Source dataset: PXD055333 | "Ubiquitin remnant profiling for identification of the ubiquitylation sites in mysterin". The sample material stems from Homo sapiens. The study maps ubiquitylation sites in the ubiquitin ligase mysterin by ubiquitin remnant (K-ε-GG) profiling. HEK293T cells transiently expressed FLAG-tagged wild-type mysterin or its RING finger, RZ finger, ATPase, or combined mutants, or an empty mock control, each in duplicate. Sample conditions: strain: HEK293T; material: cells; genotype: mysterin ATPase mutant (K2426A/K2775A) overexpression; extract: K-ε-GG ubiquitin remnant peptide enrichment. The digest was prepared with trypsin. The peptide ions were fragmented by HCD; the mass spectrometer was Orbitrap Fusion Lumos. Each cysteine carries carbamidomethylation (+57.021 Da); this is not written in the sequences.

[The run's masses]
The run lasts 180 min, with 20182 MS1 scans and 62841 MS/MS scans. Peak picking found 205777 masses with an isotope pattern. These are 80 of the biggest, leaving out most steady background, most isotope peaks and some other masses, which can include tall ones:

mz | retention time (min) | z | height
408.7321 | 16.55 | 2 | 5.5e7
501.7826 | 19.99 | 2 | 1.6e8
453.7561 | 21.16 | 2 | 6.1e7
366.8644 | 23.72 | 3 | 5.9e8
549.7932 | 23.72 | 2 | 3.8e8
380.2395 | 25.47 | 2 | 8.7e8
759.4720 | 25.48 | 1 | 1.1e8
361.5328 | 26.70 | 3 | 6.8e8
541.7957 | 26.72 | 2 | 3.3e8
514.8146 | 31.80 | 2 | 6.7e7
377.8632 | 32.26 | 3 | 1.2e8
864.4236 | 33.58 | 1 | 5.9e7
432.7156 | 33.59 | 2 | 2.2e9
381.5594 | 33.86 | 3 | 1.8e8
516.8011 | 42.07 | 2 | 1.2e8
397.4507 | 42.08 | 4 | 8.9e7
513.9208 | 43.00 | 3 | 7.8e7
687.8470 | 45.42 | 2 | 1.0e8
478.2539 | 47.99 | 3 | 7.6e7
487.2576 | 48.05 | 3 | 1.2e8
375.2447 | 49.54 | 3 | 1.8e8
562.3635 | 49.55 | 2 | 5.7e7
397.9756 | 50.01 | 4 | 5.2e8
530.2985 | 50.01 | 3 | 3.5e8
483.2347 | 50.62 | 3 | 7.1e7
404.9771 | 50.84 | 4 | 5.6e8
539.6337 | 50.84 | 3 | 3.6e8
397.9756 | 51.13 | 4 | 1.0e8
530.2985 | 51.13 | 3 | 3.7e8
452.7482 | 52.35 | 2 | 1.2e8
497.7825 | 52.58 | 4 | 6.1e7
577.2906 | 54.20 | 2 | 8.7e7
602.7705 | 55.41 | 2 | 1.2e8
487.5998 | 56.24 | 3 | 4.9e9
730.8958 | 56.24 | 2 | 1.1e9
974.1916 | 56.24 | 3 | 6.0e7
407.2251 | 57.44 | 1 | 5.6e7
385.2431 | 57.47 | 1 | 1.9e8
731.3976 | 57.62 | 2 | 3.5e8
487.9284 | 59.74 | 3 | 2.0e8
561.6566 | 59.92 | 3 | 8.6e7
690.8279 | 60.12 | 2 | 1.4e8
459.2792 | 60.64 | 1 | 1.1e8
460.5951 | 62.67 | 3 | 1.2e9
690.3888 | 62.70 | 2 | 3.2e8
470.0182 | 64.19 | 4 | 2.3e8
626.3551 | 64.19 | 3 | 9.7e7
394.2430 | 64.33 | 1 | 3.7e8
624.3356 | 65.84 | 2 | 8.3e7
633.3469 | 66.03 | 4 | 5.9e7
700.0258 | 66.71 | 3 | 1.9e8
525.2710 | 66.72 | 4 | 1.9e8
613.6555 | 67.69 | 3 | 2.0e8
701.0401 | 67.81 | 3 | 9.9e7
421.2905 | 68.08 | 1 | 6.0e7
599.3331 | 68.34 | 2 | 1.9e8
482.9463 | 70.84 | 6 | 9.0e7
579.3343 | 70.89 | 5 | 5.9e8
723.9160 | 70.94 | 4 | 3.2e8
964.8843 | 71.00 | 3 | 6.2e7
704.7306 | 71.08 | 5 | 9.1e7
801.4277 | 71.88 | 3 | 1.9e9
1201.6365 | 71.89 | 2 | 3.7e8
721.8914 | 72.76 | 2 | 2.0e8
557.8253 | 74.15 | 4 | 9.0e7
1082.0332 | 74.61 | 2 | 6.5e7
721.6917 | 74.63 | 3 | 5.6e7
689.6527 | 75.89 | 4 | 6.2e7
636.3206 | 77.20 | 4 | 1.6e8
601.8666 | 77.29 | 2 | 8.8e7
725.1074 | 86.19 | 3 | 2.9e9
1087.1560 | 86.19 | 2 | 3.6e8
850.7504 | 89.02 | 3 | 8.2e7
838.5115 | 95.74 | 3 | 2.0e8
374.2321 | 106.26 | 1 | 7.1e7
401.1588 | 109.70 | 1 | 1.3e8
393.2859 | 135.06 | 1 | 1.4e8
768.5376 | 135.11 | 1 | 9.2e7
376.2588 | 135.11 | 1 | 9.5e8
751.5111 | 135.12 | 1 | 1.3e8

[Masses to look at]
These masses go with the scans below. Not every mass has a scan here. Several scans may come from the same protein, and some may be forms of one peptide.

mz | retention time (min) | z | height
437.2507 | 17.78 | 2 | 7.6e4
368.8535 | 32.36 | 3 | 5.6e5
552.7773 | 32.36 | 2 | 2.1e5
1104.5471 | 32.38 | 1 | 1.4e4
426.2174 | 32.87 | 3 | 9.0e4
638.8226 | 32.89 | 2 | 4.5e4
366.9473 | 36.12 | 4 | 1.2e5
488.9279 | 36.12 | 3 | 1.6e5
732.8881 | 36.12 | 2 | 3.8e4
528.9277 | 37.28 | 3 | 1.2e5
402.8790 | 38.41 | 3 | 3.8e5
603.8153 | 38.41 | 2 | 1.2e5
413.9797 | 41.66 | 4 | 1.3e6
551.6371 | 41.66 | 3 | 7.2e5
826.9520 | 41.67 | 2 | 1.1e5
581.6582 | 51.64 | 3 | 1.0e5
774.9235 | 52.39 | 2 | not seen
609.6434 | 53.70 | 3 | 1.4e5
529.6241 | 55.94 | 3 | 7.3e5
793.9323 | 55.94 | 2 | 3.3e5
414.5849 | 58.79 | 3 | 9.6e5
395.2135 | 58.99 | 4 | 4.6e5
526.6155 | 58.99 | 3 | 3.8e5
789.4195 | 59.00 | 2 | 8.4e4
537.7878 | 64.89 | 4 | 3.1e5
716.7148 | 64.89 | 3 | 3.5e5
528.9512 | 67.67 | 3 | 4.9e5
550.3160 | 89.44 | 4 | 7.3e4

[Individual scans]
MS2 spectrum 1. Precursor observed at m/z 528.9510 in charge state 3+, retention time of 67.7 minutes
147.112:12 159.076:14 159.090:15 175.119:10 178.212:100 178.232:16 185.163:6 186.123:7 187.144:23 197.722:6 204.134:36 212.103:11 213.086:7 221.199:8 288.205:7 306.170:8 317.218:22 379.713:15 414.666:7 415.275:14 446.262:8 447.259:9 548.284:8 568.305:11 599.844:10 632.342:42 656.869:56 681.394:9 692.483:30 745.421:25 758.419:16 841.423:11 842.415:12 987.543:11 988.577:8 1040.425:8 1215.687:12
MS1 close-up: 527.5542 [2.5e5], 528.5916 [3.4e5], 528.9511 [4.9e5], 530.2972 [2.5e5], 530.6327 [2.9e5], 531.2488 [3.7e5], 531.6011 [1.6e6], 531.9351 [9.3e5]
Best match: ASNPDLK[+114.0429]LWEIGK (secure, 99%)
Protein: SWI/SNF-related matrix-associated actin-dependent regulator of chromatin subfamily E member 1 (SMARCE1, Q969G3)
What each peak is: y1 at 147.11, b2 at 159.08, W immonium at 159.09, y2-H2O at 186.12, y2 at 204.13, y3 at 317.22, y4 at 446.26, PDLK[+114.0429] internal at 568.31, y5 at 632.34, y10^2+ at 656.87, PDLK[+114.0429]L internal at 681.39, y6 at 745.42, y7 at 987.54, y9 at 1215.69

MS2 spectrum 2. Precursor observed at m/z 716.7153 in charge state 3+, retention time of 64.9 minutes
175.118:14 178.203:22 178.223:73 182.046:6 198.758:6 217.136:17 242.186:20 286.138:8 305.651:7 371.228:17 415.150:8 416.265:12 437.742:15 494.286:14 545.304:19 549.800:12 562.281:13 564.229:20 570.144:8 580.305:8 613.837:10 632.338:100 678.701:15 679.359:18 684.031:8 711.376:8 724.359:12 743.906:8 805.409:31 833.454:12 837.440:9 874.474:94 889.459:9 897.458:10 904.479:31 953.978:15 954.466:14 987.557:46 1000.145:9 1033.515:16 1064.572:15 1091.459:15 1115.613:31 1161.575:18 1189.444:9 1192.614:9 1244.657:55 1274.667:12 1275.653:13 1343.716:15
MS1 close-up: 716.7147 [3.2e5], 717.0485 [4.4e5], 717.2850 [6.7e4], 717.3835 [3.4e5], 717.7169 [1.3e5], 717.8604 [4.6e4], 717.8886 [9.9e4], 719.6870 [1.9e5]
Best match: LKEYEAAVEQLK[+114.0429]SEQIR (secure, 99%)
Protein: ATPase family AAA domain-containing protein 3A (ATAD3A, Q9NVI7) (or a close relative)
What each peak is: y1 at 175.12, b2 at 242.19, b3 at 371.23, y3 at 416.27, y6^2+ at 437.74, y7^2+ at 494.29, y4 at 545.30, y8-NH3^2+ at 549.80, y9-H2O^2+ at 613.84, y5 at 632.34, b7 at 805.41, y6 at 874.47, y14^2+ at 889.46, b8 at 904.48, y15^2+ at 953.98, y7 at 987.56, b9 at 1033.52, y8 at 1115.61, b10 at 1161.58, y9 at 1244.66, b11 at 1274.67, y10 at 1343.72

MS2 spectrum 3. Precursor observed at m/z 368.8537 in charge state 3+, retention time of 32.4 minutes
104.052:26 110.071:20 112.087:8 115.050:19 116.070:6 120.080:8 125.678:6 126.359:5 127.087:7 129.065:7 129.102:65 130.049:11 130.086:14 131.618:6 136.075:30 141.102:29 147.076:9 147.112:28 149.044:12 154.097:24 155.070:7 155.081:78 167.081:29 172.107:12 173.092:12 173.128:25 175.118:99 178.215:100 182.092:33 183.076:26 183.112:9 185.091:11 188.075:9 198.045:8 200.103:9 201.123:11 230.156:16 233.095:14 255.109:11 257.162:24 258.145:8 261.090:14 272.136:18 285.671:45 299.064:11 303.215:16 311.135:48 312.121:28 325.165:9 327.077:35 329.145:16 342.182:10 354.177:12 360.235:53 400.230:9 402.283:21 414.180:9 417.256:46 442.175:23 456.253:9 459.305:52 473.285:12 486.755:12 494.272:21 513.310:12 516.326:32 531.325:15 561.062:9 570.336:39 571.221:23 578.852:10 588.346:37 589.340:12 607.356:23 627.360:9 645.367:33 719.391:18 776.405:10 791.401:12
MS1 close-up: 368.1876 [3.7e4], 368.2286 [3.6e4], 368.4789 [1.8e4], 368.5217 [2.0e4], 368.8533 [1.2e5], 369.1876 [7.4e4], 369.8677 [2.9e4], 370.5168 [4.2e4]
Best match: QAEMEVK[+114.0429]R (secure, 99%)
Protein: UBX domain-containing protein 4 (UBXN4, Q92575)
What each peak is: M immonium at 104.05, R-NH3 immonium at 112.09, a2 at 172.11, y1 at 175.12, b2-H2O at 182.09, b2-NH3 at 183.08, b2 at 200.10, b3-H2O at 311.14, b3-NH3 at 312.12, b3 at 329.15, y2-NH3 at 400.23, y2 at 417.26, b4-H2O at 442.18, y3 at 516.33, b5-H2O at 571.22, y4-H2O at 627.36, y4 at 645.37, y5 at 776.41

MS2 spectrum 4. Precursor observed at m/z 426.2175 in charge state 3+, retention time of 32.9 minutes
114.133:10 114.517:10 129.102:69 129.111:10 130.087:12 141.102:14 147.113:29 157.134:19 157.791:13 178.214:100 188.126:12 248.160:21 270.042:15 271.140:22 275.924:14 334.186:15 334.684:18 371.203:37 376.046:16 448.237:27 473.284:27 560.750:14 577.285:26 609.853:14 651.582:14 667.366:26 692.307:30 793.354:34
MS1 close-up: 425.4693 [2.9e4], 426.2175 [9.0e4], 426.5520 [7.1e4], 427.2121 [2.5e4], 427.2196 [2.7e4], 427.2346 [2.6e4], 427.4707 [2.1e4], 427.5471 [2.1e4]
Best match: AGK[+114.0429]ITDEEATK (secure, 99%)
Protein: ATP-dependent 6-phosphofructokinase, muscle type (PFKM, P08237)
What each peak is: y1-H2O at 129.10, y1-NH3 at 130.09, y1 at 147.11, y2 at 248.16, b3 at 371.20, y4 at 448.24, y5 at 577.29, y6 at 692.31, y7 at 793.35

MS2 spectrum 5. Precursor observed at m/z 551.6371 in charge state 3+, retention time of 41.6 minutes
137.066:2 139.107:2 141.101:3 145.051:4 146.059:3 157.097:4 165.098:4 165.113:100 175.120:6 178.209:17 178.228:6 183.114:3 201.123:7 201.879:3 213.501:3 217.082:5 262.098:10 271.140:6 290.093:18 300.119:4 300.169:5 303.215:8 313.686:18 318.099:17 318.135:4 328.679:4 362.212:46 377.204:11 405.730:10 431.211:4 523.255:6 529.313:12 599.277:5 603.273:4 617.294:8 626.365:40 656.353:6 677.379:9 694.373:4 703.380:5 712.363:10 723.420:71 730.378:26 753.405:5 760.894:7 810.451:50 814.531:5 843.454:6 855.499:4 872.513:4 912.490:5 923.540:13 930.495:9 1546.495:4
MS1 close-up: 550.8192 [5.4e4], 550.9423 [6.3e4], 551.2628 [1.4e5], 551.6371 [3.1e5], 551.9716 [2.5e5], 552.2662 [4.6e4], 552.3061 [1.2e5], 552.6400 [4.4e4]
Best match: GK[+114.0429]SETILSPPPEKR (secure, 99%)
Protein: Core histone macro-H2A.2 (MACROH2A2, Q9P0M6)
What each peak is: y1 at 175.12, LS-H2O internal at 183.11, LS internal at 201.12, SE internal at 217.08, b2 at 300.17, y2 at 303.22, y5^2+ at 313.69, y6^2+ at 362.21, y7^2+ at 405.73, y4 at 529.31, b5-H2O at 599.28, b5 at 617.29, y5 at 626.37, y12^2+ at 677.38, b6-H2O at 712.36, y6 at 723.42, b6 at 730.38, y7 at 810.45, b7 at 843.45, b8-H2O at 912.49, y8 at 923.54, b8 at 930.50

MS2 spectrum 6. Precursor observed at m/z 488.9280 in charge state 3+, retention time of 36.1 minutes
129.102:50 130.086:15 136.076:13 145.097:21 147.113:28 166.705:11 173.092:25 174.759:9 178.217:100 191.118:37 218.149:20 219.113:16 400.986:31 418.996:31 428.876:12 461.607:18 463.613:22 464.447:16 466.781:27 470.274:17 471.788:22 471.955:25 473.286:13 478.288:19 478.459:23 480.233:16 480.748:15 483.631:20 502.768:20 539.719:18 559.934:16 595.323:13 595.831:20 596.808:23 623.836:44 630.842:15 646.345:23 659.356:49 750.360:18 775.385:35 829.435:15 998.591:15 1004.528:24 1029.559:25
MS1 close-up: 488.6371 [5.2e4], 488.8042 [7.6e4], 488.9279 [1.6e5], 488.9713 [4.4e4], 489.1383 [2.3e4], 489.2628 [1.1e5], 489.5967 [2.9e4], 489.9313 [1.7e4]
Best match: FAK[+114.0429]TKEEVEAAK (secure, 98%)
Protein: UBX domain-containing protein 4 (UBXN4, Q92575)
What each peak is: y1-H2O at 129.10, y1-NH3 at 130.09, y3^2+ at 145.10, y1 at 147.11, a2 at 191.12, y2 at 218.15, b2 at 219.11, y9^2+ at 502.77, y10^2+ at 623.84, y6 at 646.35, y11^2+ at 659.36, y7 at 775.39, y9 at 1004.53

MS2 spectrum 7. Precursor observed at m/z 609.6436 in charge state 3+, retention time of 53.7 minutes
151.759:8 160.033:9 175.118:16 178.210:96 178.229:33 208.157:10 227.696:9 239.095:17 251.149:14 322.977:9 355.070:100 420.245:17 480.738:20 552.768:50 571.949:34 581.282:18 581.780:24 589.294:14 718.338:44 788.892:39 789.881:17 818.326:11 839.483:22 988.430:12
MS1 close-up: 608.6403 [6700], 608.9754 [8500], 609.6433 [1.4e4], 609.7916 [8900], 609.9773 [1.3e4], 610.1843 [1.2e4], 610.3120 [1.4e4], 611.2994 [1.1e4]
Best match: no confident match

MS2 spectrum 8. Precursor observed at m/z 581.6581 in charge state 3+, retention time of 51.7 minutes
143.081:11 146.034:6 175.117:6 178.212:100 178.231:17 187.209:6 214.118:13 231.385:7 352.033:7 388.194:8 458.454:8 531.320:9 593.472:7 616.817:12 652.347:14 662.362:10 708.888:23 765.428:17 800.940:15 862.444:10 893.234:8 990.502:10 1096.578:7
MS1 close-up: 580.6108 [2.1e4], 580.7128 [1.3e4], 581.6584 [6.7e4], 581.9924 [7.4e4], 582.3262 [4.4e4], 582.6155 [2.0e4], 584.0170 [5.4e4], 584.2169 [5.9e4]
Best match: AAALLAK[+114.0429]QAEMEVKR (secure, 99%)
Protein: UBX domain-containing protein 4 (UBXN4, Q92575)
What each peak is: b2 at 143.08, y1 at 175.12, b3 at 214.12, y4 at 531.32, y9^2+ at 616.82, y10^2+ at 652.35, y5 at 662.36, y11^2+ at 708.89, y12^2+ at 765.43, y13^2+ at 800.94, y7 at 862.44, y8 at 990.50

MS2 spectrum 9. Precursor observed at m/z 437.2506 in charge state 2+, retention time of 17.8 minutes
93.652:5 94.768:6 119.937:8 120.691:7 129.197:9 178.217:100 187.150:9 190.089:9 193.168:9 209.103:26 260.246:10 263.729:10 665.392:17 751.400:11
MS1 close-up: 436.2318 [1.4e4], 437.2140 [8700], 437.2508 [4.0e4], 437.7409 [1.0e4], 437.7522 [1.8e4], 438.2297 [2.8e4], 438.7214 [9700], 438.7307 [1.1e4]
Best match: AHKYNLK (uncertain, 60%)
Protein: Glycoprotein endo-alpha-1,2-mannosidase (MANEA, Q5SRI9), if the peptide is right
What each peak is: b2 at 209.10, y5 at 665.39

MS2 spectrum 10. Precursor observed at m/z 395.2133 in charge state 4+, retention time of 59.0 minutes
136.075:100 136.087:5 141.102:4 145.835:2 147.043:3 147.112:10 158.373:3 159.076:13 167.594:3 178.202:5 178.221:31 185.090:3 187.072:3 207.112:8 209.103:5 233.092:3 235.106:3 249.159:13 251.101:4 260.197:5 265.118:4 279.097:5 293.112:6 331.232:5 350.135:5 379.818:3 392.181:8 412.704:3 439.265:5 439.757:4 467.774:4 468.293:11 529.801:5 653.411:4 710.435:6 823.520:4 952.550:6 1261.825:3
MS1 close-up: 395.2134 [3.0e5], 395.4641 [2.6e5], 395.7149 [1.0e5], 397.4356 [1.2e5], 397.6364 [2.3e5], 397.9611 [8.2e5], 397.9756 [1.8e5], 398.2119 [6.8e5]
Best match: LYDAYELK[+114.0429]HALK (secure, 99%)
Protein: Annexin A5 (ANXA5, P08758)
What each peak is: Y immonium at 136.08, y1 at 147.11, DA-CO internal at 159.08, DA internal at 187.07, AY-CO internal at 207.11, HA internal at 209.10, AY internal at 235.11, a2 at 249.16, YD-CO internal at 251.10, y2 at 260.20, YE-CO internal at 265.12, YD internal at 279.10, YE internal at 293.11, y3 at 331.23, YDA internal at 350.14, b3 at 392.18, y7-H2O^2+ at 467.77, y4 at 468.29, y5 at 710.44, y6 at 823.52, y7 at 952.55

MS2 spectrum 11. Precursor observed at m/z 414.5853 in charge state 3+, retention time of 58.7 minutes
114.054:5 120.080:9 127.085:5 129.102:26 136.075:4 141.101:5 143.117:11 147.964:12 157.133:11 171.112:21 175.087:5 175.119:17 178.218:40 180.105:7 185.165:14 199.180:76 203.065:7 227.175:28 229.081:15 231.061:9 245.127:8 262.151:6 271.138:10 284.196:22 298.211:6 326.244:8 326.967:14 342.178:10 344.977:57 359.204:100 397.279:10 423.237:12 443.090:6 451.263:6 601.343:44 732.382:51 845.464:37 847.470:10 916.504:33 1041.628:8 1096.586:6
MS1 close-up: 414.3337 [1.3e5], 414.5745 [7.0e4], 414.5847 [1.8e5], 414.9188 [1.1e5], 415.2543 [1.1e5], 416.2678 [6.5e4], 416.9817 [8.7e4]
Best match: LIVALMK[+114.0429]PSR (secure, 99%)
Protein: Annexin A5 (ANXA5, P08758)
What each peak is: VA-CO internal at 143.12, VA internal at 171.11, y1 at 175.12, y3^2+ at 180.11, a2 at 199.18, b2 at 227.18, y2-NH3 at 245.13, y2 at 262.15, IVA internal at 284.20, b3 at 326.24, y3-NH3 at 342.18, y3 at 359.20, b4 at 397.28, y6^2+ at 423.24, y4 at 601.34, y5 at 732.38, y6 at 845.46, y7 at 916.50

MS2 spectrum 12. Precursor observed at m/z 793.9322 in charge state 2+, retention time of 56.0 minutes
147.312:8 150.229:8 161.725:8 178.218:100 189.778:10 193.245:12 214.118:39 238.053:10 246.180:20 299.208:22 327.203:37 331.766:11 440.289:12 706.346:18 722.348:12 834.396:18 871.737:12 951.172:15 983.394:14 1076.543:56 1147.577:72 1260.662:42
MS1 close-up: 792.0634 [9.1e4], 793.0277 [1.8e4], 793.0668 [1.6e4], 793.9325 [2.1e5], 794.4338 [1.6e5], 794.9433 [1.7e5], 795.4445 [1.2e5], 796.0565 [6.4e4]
Against scan 8, this peptide measures about 156.10 Da lighter. Recurring here: that scan's b3. Moved by the same mass: scan 8's y7 to 706.35 (y6 here), y8 to 834.40 (y7 here).
Best match: AAALLAK[+114.0429]QAEMEVK (secure, 99%)
Protein: UBX domain-containing protein 4 (UBXN4, Q92575)
What each peak is: b3 at 214.12, y2 at 246.18, a4 at 299.21, b4 at 327.20, b5 at 440.29, y6 at 706.35, y7 at 834.40, y8 at 1076.54, y9 at 1147.58, y10 at 1260.66

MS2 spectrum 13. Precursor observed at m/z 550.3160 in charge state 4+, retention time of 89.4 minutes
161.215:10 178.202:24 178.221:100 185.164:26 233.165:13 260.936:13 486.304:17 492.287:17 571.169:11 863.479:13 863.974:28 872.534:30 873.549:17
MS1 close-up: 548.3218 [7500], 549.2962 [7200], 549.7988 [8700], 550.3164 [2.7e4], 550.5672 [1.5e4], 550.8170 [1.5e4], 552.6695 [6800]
Best match: NNEVKNALSRTVSK[+114.0429]ALALR (uncertain, 55%)
Protein: Olfactory receptor 10A2 (OR10A2, Q9H208), if the peptide is right
What each peak is: y8^2+ at 486.30, b15^2+ at 863.97, y7 at 872.53

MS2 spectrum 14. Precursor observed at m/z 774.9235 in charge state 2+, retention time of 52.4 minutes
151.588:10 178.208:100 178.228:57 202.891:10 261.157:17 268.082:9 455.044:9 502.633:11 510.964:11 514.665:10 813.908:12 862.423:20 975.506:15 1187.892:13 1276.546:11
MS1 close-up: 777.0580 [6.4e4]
Best match: FLAK[+114.0429]LAQTSDVNK (probable, 90%)
Protein: Rho GTPase-activating protein 17 (ARHGAP17, Q68EM7)
What each peak is: b2 at 261.16, y8 at 862.42, y9 at 975.51

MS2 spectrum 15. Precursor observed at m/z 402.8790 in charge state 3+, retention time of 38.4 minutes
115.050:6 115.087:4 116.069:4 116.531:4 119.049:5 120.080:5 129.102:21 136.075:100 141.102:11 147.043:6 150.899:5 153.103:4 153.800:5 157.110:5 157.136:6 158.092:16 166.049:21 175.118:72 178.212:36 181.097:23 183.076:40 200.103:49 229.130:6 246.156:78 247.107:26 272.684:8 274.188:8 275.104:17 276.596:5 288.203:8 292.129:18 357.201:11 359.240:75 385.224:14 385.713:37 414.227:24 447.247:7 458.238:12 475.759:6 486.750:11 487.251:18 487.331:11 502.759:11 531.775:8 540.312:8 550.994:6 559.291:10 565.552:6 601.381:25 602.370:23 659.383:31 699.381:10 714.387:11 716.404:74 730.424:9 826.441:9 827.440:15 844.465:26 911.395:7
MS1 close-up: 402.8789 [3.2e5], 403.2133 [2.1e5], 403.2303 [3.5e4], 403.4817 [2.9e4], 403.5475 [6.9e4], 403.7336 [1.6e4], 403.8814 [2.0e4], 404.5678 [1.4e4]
Best match: AQYQDK[+114.0429]LAR (secure, 99%)
Protein: ATPase family AAA domain-containing protein 3A (ATAD3A, Q9NVI7) (or a close relative)
What each peak is: Y immonium at 136.08, y1-H2O at 157.11, y1-NH3 at 158.09, y1 at 175.12, b2-NH3 at 183.08, b2 at 200.10, y2-NH3 at 229.13, y2 at 246.16, QY internal at 292.13, y3 at 359.24, y8-H2O^2+ at 559.29, y4 at 601.38, y5-NH3 at 699.38, y5 at 716.40, y6-NH3 at 827.44, y6 at 844.47

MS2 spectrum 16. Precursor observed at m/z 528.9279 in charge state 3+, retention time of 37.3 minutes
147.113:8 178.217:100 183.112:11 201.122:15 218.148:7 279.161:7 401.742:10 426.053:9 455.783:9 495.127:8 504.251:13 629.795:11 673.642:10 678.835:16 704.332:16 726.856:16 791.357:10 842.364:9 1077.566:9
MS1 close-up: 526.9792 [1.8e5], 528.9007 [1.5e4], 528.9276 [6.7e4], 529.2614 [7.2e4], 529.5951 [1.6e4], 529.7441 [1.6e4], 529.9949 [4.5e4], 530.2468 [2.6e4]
Best match: EVVK[+114.0429]SHSPEEMAK (probable, 90%)
Protein: Protein ABHD13 (ABHD13, Q7L211)
What each peak is: y1 at 147.11, a2 at 201.12, y2 at 218.15, y11^2+ at 678.84, y6 at 704.33, y7 at 791.36

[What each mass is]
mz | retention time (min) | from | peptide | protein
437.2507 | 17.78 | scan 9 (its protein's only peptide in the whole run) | AHKYNLK (uncertain) | MANEA, if the peptide is right (rests on one peptide)
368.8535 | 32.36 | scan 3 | QAEMEVK[+114.0429]R | UBXN4
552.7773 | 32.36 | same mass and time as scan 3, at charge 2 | QAEMEVK[+114.0429]R | UBXN4
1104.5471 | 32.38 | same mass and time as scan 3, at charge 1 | QAEMEVK[+114.0429]R | UBXN4
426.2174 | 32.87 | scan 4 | AGK[+114.0429]ITDEEATK | PFKM
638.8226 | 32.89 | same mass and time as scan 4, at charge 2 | AGK[+114.0429]ITDEEATK | PFKM
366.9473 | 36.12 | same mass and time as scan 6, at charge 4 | FAK[+114.0429]TKEEVEAAK | UBXN4
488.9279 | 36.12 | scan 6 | FAK[+114.0429]TKEEVEAAK | UBXN4
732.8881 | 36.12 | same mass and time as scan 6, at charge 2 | FAK[+114.0429]TKEEVEAAK | UBXN4
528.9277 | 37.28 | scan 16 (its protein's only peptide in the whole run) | EVVK[+114.0429]SHSPEEMAK | ABHD13 (rests on one peptide)
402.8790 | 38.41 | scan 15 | AQYQDK[+114.0429]LAR | ATAD3A (or a close relative)
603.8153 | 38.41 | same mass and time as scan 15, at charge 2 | AQYQDK[+114.0429]LAR | ATAD3A (or a close relative)
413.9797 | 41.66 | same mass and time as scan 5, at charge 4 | GK[+114.0429]SETILSPPPEKR | MACROH2A2
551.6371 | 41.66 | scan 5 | GK[+114.0429]SETILSPPPEKR | MACROH2A2
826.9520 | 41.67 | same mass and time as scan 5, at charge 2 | GK[+114.0429]SETILSPPPEKR | MACROH2A2
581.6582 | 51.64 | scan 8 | AAALLAK[+114.0429]QAEMEVKR | UBXN4
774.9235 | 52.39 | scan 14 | FLAK[+114.0429]LAQTSDVNK | ARHGAP17
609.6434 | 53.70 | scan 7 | unknown | -
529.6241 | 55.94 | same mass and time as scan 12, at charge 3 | AAALLAK[+114.0429]QAEMEVK | UBXN4
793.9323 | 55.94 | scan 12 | AAALLAK[+114.0429]QAEMEVK | UBXN4
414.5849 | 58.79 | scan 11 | LIVALMK[+114.0429]PSR | ANXA5
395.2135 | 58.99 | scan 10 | LYDAYELK[+114.0429]HALK | ANXA5
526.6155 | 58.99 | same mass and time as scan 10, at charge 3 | LYDAYELK[+114.0429]HALK | ANXA5
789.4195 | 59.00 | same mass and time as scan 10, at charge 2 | LYDAYELK[+114.0429]HALK | ANXA5
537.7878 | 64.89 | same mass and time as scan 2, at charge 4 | LKEYEAAVEQLK[+114.0429]SEQIR | ATAD3A (or a close relative)
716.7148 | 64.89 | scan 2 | LKEYEAAVEQLK[+114.0429]SEQIR | ATAD3A (or a close relative)
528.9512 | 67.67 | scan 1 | ASNPDLK[+114.0429]LWEIGK | SMARCE1
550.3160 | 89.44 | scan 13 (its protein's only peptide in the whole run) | NNEVKNALSRTVSK[+114.0429]ALALR (uncertain) | OR10A2, if the peptide is right (rests on one peptide)

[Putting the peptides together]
- Scans 2 and 15: 2 peptides of ATPase family AAA domain-containing protein 3A (ATAD3A, Q9NVI7). These scans cover residues 93-109 and 130-138 of its 586 residues. Each could also come from a close relative.
- Scans 3, 6, 8 and 12: 4 peptides of UBX domain-containing protein 4 (UBXN4, Q92575). These scans cover residues 283-309 of its 508 residues.
- Scans 10 and 11: 2 peptides of Annexin A5 (ANXA5, P08758). These scans cover residues 80-101 of its 320 residues.